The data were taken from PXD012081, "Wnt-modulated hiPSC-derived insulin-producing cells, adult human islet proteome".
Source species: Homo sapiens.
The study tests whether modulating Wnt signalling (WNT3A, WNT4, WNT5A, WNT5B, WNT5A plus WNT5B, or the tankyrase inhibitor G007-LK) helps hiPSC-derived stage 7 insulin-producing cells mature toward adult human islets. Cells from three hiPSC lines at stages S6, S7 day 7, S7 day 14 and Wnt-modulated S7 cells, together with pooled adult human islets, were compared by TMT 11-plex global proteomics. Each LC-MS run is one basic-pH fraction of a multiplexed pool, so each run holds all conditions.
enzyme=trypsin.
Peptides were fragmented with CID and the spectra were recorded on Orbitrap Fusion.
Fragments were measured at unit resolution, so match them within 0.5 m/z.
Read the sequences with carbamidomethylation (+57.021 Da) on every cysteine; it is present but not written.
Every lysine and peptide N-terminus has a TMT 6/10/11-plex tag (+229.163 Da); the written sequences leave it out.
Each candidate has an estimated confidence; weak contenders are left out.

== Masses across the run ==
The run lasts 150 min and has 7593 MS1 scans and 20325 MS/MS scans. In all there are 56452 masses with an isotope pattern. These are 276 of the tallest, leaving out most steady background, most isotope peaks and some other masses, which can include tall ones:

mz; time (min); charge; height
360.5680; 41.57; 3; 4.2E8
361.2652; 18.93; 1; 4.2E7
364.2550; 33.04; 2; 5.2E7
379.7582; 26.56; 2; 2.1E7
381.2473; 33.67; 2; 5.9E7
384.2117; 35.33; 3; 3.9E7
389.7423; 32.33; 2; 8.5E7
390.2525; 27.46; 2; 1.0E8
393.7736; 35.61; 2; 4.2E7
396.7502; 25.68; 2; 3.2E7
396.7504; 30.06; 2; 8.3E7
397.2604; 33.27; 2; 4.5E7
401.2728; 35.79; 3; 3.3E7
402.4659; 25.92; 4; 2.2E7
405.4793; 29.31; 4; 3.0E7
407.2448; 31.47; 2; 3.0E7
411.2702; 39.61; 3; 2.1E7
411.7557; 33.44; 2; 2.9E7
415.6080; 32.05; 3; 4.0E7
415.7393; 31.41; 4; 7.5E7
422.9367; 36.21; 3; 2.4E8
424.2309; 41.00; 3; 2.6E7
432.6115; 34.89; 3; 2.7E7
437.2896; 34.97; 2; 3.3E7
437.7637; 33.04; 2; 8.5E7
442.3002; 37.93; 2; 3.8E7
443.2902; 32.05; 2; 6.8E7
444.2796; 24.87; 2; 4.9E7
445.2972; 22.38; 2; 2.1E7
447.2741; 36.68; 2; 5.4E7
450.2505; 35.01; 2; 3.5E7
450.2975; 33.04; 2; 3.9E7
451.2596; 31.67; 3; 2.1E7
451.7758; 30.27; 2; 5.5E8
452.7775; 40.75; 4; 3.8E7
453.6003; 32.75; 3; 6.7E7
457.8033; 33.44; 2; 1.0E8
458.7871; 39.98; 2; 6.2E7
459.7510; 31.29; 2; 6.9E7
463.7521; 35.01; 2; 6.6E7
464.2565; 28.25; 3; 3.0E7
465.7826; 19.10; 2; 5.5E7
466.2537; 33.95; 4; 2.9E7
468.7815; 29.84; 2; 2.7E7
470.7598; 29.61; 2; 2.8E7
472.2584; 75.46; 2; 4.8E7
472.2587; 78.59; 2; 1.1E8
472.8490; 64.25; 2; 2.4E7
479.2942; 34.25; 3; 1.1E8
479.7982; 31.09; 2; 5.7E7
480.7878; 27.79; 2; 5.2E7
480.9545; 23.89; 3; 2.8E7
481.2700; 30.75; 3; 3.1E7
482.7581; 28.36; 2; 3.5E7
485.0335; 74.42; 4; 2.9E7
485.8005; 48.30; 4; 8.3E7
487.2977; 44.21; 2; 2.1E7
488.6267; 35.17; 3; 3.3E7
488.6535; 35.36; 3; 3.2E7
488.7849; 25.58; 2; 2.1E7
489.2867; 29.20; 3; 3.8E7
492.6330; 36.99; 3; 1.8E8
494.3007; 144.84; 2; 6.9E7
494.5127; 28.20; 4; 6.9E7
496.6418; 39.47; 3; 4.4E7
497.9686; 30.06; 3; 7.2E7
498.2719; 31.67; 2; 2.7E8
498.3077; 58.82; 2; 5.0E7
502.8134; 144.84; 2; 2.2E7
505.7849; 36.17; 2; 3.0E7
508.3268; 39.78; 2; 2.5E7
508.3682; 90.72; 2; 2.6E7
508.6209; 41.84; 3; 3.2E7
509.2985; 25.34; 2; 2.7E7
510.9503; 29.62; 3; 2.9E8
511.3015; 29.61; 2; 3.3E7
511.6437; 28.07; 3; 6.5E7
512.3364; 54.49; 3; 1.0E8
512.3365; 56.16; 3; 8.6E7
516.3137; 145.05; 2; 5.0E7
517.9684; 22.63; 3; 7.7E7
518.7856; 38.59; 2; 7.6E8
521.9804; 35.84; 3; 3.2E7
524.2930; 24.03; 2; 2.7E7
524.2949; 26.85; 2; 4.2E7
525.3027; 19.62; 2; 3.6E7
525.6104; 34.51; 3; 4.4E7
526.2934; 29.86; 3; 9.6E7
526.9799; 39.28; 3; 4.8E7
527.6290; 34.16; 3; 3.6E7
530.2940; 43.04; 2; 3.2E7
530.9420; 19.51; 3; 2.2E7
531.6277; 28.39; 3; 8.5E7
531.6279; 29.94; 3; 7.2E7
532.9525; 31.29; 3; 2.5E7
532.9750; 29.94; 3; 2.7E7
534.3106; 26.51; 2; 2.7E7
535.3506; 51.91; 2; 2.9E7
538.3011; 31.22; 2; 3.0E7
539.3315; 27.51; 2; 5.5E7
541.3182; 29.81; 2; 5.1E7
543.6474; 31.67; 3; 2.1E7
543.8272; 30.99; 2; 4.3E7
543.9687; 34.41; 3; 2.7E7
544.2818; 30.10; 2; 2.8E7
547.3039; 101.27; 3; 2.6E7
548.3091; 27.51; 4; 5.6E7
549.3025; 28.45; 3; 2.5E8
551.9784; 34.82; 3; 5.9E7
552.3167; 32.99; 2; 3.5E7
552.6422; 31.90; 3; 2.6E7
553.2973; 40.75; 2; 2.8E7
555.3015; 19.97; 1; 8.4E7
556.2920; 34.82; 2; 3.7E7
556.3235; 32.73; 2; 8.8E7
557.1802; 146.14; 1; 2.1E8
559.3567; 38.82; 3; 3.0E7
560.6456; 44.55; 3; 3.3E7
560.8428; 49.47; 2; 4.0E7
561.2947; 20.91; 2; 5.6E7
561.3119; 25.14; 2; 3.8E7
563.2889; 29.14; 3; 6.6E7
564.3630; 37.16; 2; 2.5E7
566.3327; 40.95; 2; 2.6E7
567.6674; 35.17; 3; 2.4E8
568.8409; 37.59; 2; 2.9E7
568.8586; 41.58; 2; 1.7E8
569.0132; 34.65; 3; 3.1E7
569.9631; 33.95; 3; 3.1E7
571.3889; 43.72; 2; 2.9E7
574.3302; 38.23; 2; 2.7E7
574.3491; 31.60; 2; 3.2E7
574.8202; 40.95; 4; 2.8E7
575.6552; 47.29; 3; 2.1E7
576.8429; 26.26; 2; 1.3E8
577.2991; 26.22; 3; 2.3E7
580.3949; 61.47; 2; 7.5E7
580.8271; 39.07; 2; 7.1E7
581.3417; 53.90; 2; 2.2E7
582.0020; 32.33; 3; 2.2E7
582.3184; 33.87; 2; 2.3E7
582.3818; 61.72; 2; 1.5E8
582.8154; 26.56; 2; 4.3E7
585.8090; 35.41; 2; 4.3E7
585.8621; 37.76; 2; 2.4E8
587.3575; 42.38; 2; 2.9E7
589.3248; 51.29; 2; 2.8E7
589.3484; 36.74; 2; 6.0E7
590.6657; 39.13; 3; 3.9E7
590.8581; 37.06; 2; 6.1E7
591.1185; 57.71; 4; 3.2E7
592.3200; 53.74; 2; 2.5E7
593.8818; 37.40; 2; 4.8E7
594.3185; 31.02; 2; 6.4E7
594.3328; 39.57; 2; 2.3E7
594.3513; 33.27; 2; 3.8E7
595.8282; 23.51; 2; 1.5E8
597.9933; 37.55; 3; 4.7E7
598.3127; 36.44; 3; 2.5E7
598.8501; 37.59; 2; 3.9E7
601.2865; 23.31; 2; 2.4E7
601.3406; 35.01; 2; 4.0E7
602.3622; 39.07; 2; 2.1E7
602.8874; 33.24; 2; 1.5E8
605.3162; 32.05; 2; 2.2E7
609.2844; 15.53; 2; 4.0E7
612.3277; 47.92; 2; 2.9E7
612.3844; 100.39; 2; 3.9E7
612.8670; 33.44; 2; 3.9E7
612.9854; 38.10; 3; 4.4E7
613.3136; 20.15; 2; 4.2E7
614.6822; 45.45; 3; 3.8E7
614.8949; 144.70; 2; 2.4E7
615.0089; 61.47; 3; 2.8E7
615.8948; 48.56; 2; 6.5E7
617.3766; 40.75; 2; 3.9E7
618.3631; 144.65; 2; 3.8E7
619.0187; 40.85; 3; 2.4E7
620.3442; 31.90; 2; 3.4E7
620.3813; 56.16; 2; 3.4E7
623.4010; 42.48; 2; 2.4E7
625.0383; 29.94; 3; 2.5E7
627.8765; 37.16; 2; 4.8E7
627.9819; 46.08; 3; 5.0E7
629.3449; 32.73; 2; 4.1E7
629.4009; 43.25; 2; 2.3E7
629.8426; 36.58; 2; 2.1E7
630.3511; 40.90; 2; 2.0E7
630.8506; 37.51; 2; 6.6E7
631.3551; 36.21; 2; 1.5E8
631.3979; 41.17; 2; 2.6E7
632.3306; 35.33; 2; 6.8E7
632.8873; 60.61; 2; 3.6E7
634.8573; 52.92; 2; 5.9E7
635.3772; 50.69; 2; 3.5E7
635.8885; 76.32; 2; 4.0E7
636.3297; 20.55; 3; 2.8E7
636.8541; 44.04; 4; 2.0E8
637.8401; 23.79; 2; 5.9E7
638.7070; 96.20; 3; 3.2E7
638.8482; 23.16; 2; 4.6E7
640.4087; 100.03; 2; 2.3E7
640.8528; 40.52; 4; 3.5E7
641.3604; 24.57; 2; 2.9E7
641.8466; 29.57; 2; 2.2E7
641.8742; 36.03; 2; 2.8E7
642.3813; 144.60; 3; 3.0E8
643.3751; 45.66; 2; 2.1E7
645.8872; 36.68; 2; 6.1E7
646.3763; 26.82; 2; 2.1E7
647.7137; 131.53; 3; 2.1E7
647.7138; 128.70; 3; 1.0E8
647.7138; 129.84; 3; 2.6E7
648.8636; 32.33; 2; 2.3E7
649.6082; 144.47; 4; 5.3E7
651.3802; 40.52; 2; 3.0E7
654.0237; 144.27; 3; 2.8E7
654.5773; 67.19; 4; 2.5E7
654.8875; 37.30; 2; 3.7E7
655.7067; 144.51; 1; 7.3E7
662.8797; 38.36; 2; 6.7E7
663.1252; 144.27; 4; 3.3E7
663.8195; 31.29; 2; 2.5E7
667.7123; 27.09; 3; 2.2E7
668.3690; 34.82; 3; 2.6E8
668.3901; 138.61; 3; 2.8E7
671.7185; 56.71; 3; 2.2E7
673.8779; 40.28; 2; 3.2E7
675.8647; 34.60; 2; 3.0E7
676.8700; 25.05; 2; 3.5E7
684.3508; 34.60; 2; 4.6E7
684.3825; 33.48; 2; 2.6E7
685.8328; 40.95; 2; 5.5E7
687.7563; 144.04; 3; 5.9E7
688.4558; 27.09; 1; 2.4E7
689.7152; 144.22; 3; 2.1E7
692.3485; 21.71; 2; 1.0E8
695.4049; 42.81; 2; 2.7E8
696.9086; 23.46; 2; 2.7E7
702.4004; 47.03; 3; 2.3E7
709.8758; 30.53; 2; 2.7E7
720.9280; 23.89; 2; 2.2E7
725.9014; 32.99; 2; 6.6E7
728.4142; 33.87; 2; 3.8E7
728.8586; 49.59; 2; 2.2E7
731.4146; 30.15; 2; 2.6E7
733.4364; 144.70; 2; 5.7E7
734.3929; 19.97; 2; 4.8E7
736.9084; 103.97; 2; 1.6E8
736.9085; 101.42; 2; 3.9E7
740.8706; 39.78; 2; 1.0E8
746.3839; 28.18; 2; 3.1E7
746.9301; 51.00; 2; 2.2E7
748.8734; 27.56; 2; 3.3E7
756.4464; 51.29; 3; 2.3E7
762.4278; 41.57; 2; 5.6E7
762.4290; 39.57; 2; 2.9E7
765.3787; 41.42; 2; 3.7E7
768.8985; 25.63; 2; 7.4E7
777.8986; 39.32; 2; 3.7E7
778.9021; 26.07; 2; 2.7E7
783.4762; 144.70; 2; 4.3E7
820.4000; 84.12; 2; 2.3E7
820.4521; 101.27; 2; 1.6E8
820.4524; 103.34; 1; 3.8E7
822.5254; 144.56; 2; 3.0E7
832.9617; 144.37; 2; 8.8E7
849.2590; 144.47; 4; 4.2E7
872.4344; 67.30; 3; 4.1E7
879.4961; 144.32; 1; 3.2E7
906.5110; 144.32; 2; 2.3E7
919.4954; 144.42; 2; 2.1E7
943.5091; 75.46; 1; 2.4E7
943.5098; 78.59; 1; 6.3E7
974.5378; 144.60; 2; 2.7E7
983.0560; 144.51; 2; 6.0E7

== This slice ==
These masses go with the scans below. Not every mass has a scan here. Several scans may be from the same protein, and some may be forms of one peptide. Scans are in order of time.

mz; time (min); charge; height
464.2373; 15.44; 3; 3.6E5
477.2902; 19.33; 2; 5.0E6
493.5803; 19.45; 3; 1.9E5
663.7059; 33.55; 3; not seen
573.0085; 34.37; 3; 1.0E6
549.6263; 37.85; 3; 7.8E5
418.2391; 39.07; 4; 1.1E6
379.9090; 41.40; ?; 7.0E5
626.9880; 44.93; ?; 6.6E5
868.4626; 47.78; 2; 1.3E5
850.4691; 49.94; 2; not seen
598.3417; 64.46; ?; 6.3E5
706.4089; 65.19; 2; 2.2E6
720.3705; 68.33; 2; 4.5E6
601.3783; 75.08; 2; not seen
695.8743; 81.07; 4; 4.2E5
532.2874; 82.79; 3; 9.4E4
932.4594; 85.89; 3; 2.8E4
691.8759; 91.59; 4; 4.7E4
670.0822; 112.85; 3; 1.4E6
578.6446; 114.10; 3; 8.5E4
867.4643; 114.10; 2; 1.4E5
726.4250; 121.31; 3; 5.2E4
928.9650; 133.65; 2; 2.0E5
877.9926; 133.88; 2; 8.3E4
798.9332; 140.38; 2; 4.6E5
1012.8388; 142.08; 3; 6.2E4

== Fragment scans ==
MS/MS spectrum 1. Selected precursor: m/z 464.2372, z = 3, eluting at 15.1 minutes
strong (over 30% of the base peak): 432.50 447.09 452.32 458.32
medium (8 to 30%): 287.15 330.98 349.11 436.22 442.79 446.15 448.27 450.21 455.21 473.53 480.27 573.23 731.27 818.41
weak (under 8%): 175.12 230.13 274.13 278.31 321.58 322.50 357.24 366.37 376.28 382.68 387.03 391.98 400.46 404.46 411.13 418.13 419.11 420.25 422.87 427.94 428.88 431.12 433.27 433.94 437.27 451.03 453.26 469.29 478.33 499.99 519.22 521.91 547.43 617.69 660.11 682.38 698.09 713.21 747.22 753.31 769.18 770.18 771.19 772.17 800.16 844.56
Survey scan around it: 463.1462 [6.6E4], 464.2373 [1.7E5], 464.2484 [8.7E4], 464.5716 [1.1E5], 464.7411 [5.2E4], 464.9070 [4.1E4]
Peptide matches:
1. YGPPSSHSSSR	confident
Source protein: Chymotrypsin-like elastase family member 3A (CELA3A, P09093)
Labelled peaks: 175.12 [y1], 287.15 [y5++], 330.98 [y6++], 349.11 [y3], 418.13 [y4-H2O], 436.22 [y4], 437.27 [y4 M+1], 450.21 [b2], 451.03 [b2 M+1], 458.32 [precursor-H2O+++], 478.33 [b7++], 519.22 [a3], 573.23 [y5], 731.27 [b5], 747.22 [y7], 818.41 [b6]

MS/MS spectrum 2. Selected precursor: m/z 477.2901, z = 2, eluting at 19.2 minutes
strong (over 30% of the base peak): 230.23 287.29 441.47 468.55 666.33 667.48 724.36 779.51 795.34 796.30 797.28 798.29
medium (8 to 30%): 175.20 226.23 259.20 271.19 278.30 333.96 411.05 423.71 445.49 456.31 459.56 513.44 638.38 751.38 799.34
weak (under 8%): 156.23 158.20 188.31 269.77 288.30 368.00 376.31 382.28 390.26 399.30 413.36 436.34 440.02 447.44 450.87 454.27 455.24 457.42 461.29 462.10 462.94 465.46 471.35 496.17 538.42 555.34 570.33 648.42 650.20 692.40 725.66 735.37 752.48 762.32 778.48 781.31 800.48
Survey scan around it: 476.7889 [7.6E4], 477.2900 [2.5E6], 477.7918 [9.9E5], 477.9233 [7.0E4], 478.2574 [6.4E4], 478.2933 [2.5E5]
Peptide matches:
1. GPGPQLR	confident
Source protein: Chromogranin-A (CHGA, P10645)
Labelled peaks: 158.20 [y1-NH3], 175.20 [y1], 259.20 [a1], 271.19 [y2-NH3], 287.29 [b1], 288.30 [y2], 399.30 [y3-NH3], 413.36 [a3], 441.47 [b3], 468.55 [precursor-H2O++], 513.44 [y4], 538.42 [b4], 570.33 [y5], 648.42 [b5-H2O], 666.33 [b5], 667.48 [y6], 779.51 [b6]

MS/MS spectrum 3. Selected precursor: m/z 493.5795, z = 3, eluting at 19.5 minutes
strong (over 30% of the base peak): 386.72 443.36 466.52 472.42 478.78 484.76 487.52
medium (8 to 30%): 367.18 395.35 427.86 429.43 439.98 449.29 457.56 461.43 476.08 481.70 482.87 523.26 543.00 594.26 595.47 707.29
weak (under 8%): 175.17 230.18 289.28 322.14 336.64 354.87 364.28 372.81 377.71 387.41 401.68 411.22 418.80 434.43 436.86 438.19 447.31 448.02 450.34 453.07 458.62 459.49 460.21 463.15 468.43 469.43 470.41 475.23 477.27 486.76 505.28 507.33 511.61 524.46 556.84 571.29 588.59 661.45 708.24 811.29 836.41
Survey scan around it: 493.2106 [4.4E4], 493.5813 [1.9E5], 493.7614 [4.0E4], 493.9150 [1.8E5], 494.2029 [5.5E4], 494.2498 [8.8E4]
Peptide matches:
1. HM(+15.99)EELAQGYR	confident
Source protein: DNA-directed RNA polymerase III subunit RPC2 (POLR3B, Q9NW08)
Labelled peaks: 175.17 [y1], 367.18 [b1], 386.72 [b4++], 395.35 [y3], 418.80 [y7++], 443.36 [b5++], 478.78 [b6++], 487.52 [precursor-H2O+++], 523.26 [y4], 524.46 [y4 M+1], 543.00 [b7++], 556.84 [y9++], 571.29 [b8++], 594.26 [y5], 707.29 [y6], 708.24 [y6 M+1], 836.41 [y7]

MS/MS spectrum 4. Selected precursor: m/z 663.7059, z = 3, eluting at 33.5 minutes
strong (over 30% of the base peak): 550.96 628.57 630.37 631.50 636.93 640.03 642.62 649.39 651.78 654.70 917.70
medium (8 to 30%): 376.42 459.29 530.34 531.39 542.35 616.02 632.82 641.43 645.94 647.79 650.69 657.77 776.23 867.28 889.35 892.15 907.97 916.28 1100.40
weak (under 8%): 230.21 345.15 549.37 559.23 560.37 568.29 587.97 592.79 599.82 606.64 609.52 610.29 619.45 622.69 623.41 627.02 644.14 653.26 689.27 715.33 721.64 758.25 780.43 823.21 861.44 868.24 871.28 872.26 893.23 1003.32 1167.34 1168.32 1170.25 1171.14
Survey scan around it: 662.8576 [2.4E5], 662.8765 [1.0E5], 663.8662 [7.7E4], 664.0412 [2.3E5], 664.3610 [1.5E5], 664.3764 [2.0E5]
Peptide matches:
1. GSSVESLPPTSEGKR	probable
Source protein: Mitogen-activated protein kinase kinase kinase 7 (MAP3K7, O43318)
Labelled peaks: 550.96 [y8++], 560.37 [b4], 592.79 [b10++], 650.69 [y10++], 657.77 [precursor-H2O+++], 689.27 [b5], 715.33 [y11++], 758.25 [b6-H2O], 776.23 [b6], 889.35 [b7], 907.97 [b14++], 1003.32 [y7], 1100.40 [y8]

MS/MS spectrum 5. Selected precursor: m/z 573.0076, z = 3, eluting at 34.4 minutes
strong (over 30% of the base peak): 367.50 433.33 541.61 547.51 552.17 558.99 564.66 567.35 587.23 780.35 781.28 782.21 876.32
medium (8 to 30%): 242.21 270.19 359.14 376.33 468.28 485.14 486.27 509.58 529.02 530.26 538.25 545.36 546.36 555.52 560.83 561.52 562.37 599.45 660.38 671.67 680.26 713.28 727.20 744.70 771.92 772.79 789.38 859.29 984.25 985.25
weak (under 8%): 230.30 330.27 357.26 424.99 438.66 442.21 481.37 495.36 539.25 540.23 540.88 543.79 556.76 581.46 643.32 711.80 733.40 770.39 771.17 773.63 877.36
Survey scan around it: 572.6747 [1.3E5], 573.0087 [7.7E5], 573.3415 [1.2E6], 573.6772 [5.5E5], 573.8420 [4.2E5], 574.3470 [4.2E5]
Peptide matches:
1. EGEPNLDKK	confident
Source protein: E3 ubiquitin-protein ligase UBR5 (UBR5, O95071)
Labelled peaks: 359.14 [b1], 367.50 [y2++], 376.33 [y1], 424.99 [y3++], 481.37 [y4++], 538.25 [y5++], 545.36 [b3], 567.35 [precursor-H2O+++], 587.23 [y6++], 671.67 [b8++], 680.26 [y8++], 733.40 [y2]

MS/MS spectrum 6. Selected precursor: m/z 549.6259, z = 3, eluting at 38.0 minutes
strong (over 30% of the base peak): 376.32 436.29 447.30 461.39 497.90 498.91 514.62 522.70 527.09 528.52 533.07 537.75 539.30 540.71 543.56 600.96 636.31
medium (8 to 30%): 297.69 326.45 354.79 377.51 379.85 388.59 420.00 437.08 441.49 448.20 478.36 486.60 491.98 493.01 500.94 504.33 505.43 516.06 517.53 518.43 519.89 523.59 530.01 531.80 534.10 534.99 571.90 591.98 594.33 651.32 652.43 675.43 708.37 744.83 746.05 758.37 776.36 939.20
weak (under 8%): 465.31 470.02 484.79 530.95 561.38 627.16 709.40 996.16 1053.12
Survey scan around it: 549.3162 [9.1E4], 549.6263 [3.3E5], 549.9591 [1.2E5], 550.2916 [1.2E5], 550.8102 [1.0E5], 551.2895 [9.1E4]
Peptide matches:
1. GGTMVTYGGM(+15.99)AK	confident
Source protein: Enoyl-[acyl-carrier-protein] reductase, mitochondrial (MECR, Q9BV79)
Labelled peaks: 297.69 [y3++], 354.79 [y5++], 376.32 [y1], 377.51 [y1 M+1], 379.85 [b6-H2O++], 388.59 [b6++], 436.29 [y6++], 447.30 [y2], 448.20 [y2 M+1], 461.39 [b7-H2O++], 486.60 [y7++], 527.09 [b9++], 543.56 [precursor-H2O+++], 591.98 [b10-H2O++], 594.33 [y3], 600.96 [b10++], 627.16 [b11-H2O++], 636.31 [b11++], 651.32 [y4], 675.43 [b5], 708.37 [y5], 709.40 [y5 M+1], 758.37 [b6-H2O], 776.36 [b6]

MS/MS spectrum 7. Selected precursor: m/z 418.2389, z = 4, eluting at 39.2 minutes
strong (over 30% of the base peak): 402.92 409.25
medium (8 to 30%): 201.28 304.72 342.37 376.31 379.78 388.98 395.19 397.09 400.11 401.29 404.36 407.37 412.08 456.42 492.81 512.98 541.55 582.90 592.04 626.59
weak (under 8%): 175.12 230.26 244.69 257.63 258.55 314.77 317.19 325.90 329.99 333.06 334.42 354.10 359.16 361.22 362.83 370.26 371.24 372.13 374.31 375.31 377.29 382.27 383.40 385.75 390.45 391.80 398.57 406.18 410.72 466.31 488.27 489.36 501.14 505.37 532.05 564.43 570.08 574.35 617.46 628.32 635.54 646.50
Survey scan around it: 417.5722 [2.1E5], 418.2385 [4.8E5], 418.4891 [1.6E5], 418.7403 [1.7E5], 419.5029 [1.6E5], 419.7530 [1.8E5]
Peptide matches:
1. FRQHLLGTSPER	confident
Source protein: Protein THEM6 (THEM6, Q8WUY1)
Labelled peaks: 175.12 [y1], 201.28 [y3++], 342.37 [b6+++], 395.19 [b8+++], 401.29 [y3], 456.42 [b5++ or b10+++], 488.27 [y4], 489.36 [y4 M+1], 512.98 [b6++], 541.55 [b7++], 582.90 [b8-H2O++], 592.04 [b8++], 626.59 [b9-H2O++]

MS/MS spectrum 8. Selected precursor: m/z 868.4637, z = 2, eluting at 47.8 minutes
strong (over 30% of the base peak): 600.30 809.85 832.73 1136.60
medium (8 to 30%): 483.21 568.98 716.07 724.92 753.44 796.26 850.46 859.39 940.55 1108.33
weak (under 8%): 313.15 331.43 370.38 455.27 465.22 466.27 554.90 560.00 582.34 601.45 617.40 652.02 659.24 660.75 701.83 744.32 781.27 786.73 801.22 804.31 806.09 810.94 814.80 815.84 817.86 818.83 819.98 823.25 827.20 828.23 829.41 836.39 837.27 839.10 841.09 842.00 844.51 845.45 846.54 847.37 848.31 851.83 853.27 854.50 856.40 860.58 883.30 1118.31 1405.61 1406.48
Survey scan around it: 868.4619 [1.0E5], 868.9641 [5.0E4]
Peptide matches:
1. TPSGSHSGPVPSQGLV	confident
Source protein: Probable ATP-dependent RNA helicase DDX49 (DDX49, Q9Y6V7)
Labelled peaks: 568.98 [b10++], 600.30 [y6], 601.45 [y6 M+1], 659.24 [b5], 724.92 [b13++], 753.44 [b14++], 796.26 [b6 or y8], 809.85 [b15++], 836.39 [y9-NH3], 837.27 [y9-NH3 M+1], 853.27 [y9], 859.39 [precursor-H2O++], 883.30 [b7], 940.55 [y10 or b8], 1136.60 [b10], 1405.61 [y15], 1406.48 [y15 M+1]

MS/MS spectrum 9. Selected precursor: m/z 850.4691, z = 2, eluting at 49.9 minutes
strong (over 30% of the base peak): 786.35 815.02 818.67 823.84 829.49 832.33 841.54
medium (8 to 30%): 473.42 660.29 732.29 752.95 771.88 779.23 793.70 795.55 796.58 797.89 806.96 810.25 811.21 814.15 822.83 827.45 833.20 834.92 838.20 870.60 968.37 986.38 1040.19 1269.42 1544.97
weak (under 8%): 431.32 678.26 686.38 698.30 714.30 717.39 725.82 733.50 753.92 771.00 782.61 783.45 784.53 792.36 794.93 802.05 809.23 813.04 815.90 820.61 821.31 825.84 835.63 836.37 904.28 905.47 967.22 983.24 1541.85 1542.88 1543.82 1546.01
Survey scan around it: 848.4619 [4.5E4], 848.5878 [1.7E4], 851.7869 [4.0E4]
Peptide matches:
1. GGSPGEGVLGPPPPPR	probable
Source protein: Integrator complex subunit 5 (INTS5, Q6P9B9)
Labelled peaks: 431.32 [b3], 660.29 [y6], 686.38 [a6], 714.30 [b6], 717.39 [y7], 841.54 [precursor-H2O++], 983.24 [b9], 986.38 [y10], 1040.19 [b10], 1269.42 [y13]

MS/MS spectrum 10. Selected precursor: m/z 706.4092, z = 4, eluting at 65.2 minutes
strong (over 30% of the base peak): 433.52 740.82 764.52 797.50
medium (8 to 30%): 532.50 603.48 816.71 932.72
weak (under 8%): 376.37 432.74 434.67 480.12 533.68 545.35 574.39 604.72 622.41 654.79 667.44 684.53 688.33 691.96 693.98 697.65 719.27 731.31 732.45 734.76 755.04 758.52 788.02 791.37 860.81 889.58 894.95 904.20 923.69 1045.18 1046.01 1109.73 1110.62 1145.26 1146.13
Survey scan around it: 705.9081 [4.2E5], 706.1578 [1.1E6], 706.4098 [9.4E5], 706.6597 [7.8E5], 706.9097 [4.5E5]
Peptide matches:
1. KFSKEEPVSSGPEEAVGK selected as M+1	probable
Source protein: Nucleolar protein 56 (NOP56, O00567)
Labelled peaks: 376.37 [y1], 433.52 [y2], 434.67 [y2 M+1], 480.12 [y7++], 532.50 [y3], 533.68 [y3 M+1], 603.48 [y4], 719.27 [b6++], 740.82 [b14+++], 764.52 [b15+++], 797.50 [b16+++], 860.81 [b9++], 904.20 [b10++], 932.72 [b11++], 1046.01 [b13++]

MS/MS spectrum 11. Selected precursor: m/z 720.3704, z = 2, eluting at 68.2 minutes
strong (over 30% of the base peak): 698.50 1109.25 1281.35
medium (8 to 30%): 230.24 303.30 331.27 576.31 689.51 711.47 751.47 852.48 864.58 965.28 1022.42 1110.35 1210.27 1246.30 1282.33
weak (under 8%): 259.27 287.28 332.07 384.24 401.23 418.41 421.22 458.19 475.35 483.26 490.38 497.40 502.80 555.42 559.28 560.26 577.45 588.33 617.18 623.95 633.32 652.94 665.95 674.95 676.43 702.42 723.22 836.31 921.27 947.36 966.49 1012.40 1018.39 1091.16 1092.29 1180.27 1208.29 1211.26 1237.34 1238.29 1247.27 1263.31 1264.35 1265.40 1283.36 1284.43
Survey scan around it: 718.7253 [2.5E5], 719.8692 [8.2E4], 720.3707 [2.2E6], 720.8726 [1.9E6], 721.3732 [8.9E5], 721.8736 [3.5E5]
Peptide matches:
1. TPCYITGWGR	confident
Source protein: Chymotrypsin-like elastase family member 3A (CELA3A, P09093) (or a close relative)
Labelled peaks: 303.30 [a1], 331.27 [b1], 475.35 [y4], 555.42 [y9++], 576.31 [y5], 577.45 [y5 M+1], 588.33 [b3], 689.51 [y6], 711.47 [precursor-H2O++], 751.47 [b4], 852.48 [y7], 864.58 [b5], 965.28 [b6], 1012.40 [y8], 1022.42 [b7], 1109.25 [y9], 1110.35 [y9 M+1], 1265.40 [b9]

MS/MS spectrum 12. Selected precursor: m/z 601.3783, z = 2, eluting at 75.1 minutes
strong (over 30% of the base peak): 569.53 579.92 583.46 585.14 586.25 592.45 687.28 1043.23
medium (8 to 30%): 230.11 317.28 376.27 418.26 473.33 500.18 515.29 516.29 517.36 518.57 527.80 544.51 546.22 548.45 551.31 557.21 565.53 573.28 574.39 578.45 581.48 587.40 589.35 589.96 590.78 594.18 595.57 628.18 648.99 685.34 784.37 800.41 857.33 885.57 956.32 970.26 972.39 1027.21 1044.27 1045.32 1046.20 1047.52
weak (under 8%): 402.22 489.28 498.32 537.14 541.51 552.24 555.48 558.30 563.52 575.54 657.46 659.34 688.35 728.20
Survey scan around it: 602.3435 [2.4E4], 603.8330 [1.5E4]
Peptide matches:
1. STVGIIGLGR	confident
Source protein: Glyoxylate reductase/hydroxypyruvate reductase (GRHPR, Q9UBQ7)
Labelled peaks: 317.28 [b1], 402.22 [y4], 418.26 [b2], 489.28 [a3], 498.32 [y5-NH3], 515.29 [y5], 546.22 [a4], 574.39 [b4], 575.54 [b4 M+1], 592.45 [precursor-H2O++], 628.18 [y6], 659.34 [a5], 685.34 [y7], 687.28 [b5], 688.35 [b5 M+1], 784.37 [y8], 800.41 [b6], 857.33 [b7], 885.57 [y9]

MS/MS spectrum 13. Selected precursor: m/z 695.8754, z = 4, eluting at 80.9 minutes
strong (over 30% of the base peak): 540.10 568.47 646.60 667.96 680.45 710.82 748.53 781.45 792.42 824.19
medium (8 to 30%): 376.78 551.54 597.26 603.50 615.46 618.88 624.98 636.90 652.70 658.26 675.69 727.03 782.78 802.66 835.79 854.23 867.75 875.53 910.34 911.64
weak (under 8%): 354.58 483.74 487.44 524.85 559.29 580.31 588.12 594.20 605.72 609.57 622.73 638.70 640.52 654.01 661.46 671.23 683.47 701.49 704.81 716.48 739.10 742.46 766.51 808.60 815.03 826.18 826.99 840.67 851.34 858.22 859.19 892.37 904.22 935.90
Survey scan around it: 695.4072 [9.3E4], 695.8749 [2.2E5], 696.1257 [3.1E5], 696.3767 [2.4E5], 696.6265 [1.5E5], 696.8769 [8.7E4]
Peptide matches:
1. EGAQKEGLM(+15.99)LDSHEELYK	confident
Source protein: Cytoplasmic dynein 1 heavy chain 1 (DYNC1H1, Q14204)
Labelled peaks: 487.44 [b3], 551.54 [b6++], 597.26 [b4-H2O], 615.46 [b4], 652.70 [y3], 710.82 [b15+++], 748.53 [b16+++], 766.51 [b10++], 781.45 [y4], 824.19 [b11++], 840.67 [y12++], 867.75 [b12++], 910.34 [y5]

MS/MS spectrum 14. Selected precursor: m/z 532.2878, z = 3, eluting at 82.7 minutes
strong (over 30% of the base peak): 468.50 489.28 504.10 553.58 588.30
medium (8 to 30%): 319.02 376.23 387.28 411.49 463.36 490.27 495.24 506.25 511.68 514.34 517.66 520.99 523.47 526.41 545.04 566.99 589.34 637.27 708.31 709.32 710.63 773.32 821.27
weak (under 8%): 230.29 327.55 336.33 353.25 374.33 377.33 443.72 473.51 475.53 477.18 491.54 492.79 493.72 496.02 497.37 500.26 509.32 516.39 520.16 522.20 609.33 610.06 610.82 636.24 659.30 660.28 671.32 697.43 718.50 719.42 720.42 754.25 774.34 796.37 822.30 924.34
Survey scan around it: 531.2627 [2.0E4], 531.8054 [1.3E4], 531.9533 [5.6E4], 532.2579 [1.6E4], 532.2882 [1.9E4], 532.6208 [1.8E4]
Peptide matches:
1. EYSVLNAVDQAR selected as M+1	probable
2. M(+15.99)NSDQDVALK	unlikely
Another sequence also explains some of the peaks.
Source protein: Utrophin (UTRN, P46939)
Labelled peaks (first sequence): 387.28 [y7++], 443.72 [y8++], 468.50 [b6++], 489.28 [y4], 490.27 [y4 M+1], 504.10 [b7++], 553.58 [b8++], 588.30 [y5], 589.34 [y5 M+1], 659.30 [y6], 660.28 [y6 M+1], 708.31 [b4], 709.32 [b4 M+1], 710.63 [b11++], 773.32 [y7], 774.34 [y7 M+1], 821.27 [b5], 822.30 [b5 M+1]

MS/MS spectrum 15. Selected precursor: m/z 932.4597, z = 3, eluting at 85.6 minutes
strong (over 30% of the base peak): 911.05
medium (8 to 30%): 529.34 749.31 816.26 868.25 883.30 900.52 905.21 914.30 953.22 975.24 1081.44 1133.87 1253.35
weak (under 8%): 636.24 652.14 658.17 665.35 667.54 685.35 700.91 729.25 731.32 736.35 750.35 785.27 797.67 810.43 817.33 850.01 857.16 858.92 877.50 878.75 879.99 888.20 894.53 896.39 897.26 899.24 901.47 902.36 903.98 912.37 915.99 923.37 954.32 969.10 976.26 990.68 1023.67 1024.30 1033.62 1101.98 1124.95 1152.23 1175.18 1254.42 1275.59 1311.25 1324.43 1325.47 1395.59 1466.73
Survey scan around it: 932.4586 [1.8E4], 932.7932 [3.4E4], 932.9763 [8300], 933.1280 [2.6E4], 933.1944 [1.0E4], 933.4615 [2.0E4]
Peptide matches:
1. M(+15.99)ATSIPEPEGAAAATAQHSAEPWAR	confident
Source protein: Melanoma-associated antigen D4 (MAGED4, Q96JG8)
Labelled peaks: 529.34 [y4], 636.24 [b4], 658.17 [y5], 729.25 [y6], 749.31 [b5], 750.35 [b5 M+1], 797.67 [y16++], 816.26 [y7], 817.33 [y7 M+1], 911.05 [y18++], 953.22 [y8], 954.32 [y8 M+1], 975.24 [b7 or y19++], 1081.44 [y9], 1133.87 [b21++], 1152.23 [y10], 1253.35 [y11], 1254.42 [y11 M+1], 1275.59 [b23++], 1324.43 [y12], 1325.47 [y12 M+1], 1395.59 [y13]

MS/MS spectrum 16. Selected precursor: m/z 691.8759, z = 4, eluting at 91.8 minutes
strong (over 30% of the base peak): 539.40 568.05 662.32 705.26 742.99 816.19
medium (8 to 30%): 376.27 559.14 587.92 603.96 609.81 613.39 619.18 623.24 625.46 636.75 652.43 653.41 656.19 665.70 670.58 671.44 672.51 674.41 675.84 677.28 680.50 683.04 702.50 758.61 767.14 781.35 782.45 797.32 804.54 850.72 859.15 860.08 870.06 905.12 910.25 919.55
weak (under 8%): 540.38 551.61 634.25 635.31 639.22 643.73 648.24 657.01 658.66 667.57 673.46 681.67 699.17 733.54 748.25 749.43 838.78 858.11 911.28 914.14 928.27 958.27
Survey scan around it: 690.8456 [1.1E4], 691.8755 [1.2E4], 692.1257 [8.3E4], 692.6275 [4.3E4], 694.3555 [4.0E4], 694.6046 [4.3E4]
Relative to scan 13, the neutral mass is about 16.00 Da lighter. The peaks in common include scan 13's y3 and y4. Shifted by that mass, divided by the ion's charge: that scan's b10++ to 758.61, b11++ to 816.19, b15+++ to 705.26, b16+++ to 742.99.
Peptide matches:
1. EGAQKEGLMLDSHEELYK	confident
Source protein: Cytoplasmic dynein 1 heavy chain 1 (DYNC1H1, Q14204)
Labelled peaks: 376.27 [y1], 539.40 [y2], 540.38 [y2 M+1], 568.05 [y7++], 625.46 [y8++], 652.43 [y3], 653.41 [y3 M+1], 662.32 [b14+++], 705.26 [b15+++], 742.99 [b16+++], 758.61 [b10++], 781.35 [y4], 782.45 [y4 M+1], 816.19 [b11++], 928.27 [b13++]

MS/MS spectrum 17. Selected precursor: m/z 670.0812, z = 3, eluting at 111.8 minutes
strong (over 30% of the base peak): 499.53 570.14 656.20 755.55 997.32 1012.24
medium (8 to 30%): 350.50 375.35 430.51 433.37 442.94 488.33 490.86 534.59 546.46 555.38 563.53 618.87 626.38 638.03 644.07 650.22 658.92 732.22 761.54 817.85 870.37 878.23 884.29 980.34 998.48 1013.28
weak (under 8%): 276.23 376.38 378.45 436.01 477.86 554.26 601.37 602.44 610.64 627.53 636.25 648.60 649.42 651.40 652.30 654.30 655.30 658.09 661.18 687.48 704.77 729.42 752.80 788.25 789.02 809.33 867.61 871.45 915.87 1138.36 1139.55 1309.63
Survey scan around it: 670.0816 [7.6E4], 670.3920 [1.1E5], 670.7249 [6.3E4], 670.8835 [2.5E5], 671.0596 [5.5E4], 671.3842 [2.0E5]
Peptide matches:
1. RTPN(+0.98)GVVLAPVQLGK	probable
Source protein: Cytoplasmic dynein 1 heavy chain 1 (DYNC1H1, Q14204)
Labelled peaks: 350.50 [b4++], 433.37 [y2], 436.01 [y6++], 477.86 [b7++], 534.59 [b8++], 546.46 [y3], 570.14 [b9++], 658.92 [b11-H2O++], 732.22 [b12++], 755.55 [y5-H2O], 761.54 [y13++]

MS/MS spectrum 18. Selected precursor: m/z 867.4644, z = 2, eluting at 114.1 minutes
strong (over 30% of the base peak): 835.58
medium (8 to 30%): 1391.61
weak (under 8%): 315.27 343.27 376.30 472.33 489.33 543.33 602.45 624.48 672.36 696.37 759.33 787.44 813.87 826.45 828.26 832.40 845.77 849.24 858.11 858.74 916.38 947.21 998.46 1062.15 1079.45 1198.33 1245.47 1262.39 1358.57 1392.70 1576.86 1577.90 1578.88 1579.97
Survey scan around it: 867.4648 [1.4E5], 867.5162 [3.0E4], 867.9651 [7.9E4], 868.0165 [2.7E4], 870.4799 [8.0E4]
Peptide matches:
1. LEAESM(+15.99)GFFTK	confident
Source protein: DCN1-like protein 5 (DCUN1D5, Q9BTE7)
Labelled peaks: 315.27 [a1], 343.27 [b1], 376.30 [y1], 472.33 [b2], 543.33 [b3], 672.36 [b4], 696.37 [y10++], 858.74 [precursor-H2O++], 1358.57 [b10], 1391.61 [y10], 1392.70 [y10 M+1]

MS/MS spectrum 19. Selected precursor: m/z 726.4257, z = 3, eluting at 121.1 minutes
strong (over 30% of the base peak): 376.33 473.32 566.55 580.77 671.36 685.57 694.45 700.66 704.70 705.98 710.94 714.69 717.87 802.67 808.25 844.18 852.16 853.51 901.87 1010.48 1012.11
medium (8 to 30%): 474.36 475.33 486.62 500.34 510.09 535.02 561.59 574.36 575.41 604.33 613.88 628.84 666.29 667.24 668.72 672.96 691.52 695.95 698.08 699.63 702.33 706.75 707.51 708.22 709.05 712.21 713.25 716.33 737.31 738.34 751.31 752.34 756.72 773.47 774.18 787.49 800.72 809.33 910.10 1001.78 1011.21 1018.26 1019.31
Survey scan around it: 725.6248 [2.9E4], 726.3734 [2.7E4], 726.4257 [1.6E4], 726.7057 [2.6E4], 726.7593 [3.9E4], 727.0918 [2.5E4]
Peptide matches:
1. EKPSVCPLGFEVK	confident
Source protein: Mucin-2 (MUC2, Q02817)
Labelled peaks: 376.33 [y1], 475.33 [y2], 500.34 [b5++], 510.09 [y7++], 604.33 [y3], 628.84 [b7++], 685.57 [b8++], 716.33 [b2], 751.31 [y4], 787.49 [b10++], 808.25 [y5], 809.33 [y5 M+1], 852.16 [b11++], 901.87 [b12++], 910.10 [y12++]

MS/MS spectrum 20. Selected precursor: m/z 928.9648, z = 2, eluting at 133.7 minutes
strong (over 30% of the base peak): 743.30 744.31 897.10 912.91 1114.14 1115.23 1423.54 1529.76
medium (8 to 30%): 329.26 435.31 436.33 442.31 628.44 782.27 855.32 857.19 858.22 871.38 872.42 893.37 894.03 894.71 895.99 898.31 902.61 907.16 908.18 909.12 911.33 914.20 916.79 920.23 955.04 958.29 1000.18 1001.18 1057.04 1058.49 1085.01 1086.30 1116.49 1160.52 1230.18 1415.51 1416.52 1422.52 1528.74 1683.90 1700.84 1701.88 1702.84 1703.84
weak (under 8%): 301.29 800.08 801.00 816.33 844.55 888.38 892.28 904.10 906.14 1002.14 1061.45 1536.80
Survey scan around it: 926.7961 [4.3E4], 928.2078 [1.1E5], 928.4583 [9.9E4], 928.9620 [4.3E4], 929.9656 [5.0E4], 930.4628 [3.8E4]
Peptide matches:
1. VIGEDGAEGYSDLFR	confident
Source protein: Kinesin-like protein KIF21B (KIF21B, O75037)
Labelled peaks: 301.29 [a1], 329.26 [b1], 435.31 [y3], 436.33 [y3 M+1], 442.31 [b2], 628.44 [b4], 743.30 [b5], 744.31 [b5 M+1], 782.27 [b6-H2O or y6-H2O], 857.19 [y7], 871.38 [b7], 1000.18 [b8], 1114.14 [y10], 1415.51 [y13], 1422.52 [b12], 1528.74 [y14]

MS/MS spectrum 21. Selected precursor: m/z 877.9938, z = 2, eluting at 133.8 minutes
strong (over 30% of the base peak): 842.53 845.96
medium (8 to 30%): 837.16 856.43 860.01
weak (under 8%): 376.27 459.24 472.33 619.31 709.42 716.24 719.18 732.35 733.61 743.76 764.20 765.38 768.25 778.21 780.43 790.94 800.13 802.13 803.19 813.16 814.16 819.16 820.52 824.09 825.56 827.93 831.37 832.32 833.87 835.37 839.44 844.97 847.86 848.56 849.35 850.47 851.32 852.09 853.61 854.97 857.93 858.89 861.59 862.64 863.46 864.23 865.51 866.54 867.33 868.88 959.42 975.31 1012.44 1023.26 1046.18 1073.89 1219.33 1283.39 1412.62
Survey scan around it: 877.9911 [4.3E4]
Peptide matches:
1. IEFLNEASVM(+15.99)K	probable
Source protein: Insulin receptor (INSR, P06213) (or a close relative)
Labelled peaks: 376.27 [y1], 472.33 [b2], 619.31 [b3], 732.35 [b4], 780.43 [y5], 868.88 [precursor-H2O++], 975.31 [b6]

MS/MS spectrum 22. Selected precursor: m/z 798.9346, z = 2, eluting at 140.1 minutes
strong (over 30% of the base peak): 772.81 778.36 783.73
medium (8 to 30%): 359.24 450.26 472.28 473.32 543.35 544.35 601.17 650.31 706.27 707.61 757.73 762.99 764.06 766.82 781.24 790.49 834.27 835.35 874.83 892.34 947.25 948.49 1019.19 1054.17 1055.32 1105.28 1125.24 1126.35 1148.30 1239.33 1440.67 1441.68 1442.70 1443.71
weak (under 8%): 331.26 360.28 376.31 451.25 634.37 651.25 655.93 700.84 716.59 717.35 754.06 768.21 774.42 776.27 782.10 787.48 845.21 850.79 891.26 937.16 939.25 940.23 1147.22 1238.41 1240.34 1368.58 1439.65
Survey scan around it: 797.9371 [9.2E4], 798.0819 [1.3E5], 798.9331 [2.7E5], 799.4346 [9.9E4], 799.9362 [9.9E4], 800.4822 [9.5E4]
Peptide matches:
1. ELAYQIAEQFR	confident
Source protein: Probable ATP-dependent RNA helicase DDX49 (DDX49, Q9Y6V7)
Labelled peaks: 331.26 [a1], 359.24 [b1], 360.28 [b1 M+1], 450.26 [y3], 472.28 [b2], 543.35 [b3], 544.35 [b3 M+1], 650.31 [y5], 706.27 [b4], 834.27 [b5], 891.26 [y7], 947.25 [b6], 1238.41 [y10]

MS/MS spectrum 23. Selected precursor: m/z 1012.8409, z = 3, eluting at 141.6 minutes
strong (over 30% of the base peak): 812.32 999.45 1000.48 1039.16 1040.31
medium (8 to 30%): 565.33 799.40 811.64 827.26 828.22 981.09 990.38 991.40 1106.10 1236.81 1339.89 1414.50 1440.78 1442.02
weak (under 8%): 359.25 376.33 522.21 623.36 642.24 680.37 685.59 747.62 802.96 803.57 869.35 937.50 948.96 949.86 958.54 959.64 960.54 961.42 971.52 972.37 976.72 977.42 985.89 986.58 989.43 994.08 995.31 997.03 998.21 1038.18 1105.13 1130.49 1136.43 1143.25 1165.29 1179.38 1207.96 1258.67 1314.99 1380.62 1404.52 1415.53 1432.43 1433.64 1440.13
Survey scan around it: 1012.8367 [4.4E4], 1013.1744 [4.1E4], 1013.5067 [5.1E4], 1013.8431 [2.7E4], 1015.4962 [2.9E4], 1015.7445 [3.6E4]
Peptide matches:
1. EYTGFPDPYDELNTGKGEGVAYR	confident
Source protein: Myoferlin (MYOF, Q9NZM1)
Labelled peaks: 359.25 [b1], 522.21 [b2], 565.33 [y5], 623.36 [b3], 680.37 [b4], 799.40 [a5 or y20-H2O+++], 812.32 [y13++], 827.26 [b5], 828.22 [b5 M+1], 869.35 [y14++], 990.38 [y16-H2O++], 999.45 [y16++], 1039.16 [b7], 1040.31 [b7 M+1], 1136.43 [b8], 1236.81 [b18++], 1339.89 [y22++], 1380.62 [y11], 1414.50 [b10], 1415.53 [b10 M+1]

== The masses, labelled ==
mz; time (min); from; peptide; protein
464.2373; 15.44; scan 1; YGPPSSHSSSR; CELA3A
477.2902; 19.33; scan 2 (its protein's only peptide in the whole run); GPGPQLR; CHGA (rests on one peptide)
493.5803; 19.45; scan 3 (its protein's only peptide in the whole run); HM(+15.99)EELAQGYR; POLR3B (rests on one peptide)
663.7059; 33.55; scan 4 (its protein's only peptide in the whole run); GSSVESLPPTSEGKR; MAP3K7 (rests on one peptide)
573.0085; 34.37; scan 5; EGEPNLDKK; UBR5
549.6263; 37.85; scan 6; GGTMVTYGGM(+15.99)AK; MECR
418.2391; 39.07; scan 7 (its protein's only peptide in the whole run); FRQHLLGTSPER; THEM6 (rests on one peptide)
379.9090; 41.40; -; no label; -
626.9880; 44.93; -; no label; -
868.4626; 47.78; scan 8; TPSGSHSGPVPSQGLV; DDX49
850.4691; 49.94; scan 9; GGSPGEGVLGPPPPPR; INTS5
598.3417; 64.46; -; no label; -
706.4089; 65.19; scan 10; KFSKEEPVSSGPEEAVGK selected as M+1; NOP56
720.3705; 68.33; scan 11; TPCYITGWGR; CELA3A (or a close relative)
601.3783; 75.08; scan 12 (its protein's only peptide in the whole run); STVGIIGLGR; GRHPR (rests on one peptide)
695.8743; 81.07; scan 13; EGAQKEGLM(+15.99)LDSHEELYK; DYNC1H1
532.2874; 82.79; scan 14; EYSVLNAVDQAR selected as M+1; UTRN
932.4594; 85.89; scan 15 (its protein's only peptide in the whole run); M(+15.99)ATSIPEPEGAAAATAQHSAEPWAR; MAGED4 (rests on one peptide)
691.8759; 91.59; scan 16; EGAQKEGLMLDSHEELYK; DYNC1H1
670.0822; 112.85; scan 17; RTPN(+0.98)GVVLAPVQLGK; DYNC1H1
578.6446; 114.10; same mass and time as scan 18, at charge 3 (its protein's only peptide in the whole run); LEAESM(+15.99)GFFTK; DCUN1D5 (rests on one peptide)
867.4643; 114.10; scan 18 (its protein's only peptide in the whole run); LEAESM(+15.99)GFFTK; DCUN1D5 (rests on one peptide)
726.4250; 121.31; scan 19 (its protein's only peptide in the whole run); EKPSVCPLGFEVK; MUC2 (rests on one peptide)
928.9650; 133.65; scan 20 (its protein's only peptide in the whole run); VIGEDGAEGYSDLFR; KIF21B (rests on one peptide)
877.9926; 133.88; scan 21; IEFLNEASVM(+15.99)K; INSR (or a close relative)
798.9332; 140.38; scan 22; ELAYQIAEQFR; DDX49
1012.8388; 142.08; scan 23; EYTGFPDPYDELNTGKGEGVAYR; MYOF

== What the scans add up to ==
- Scans 1 and 11: 2 peptides of Chymotrypsin-like elastase family member 3A (CELA3A, P09093). These scans cover residues 18-28 and 155-164 of its 270 residues. 1 of the peptides could also come from a close relative.
- Scans 8 and 22: 2 peptides of Probable ATP-dependent RNA helicase DDX49 (DDX49, Q9Y6V7). These scans cover residues 81-91 and 468-483 of its 483 residues.
- Scans 13, 16 and 17: 2 peptides of Cytoplasmic dynein 1 heavy chain 1 (DYNC1H1, Q14204). These scans cover residues 2643-2657 and 3035-3052 of its 4646 residues.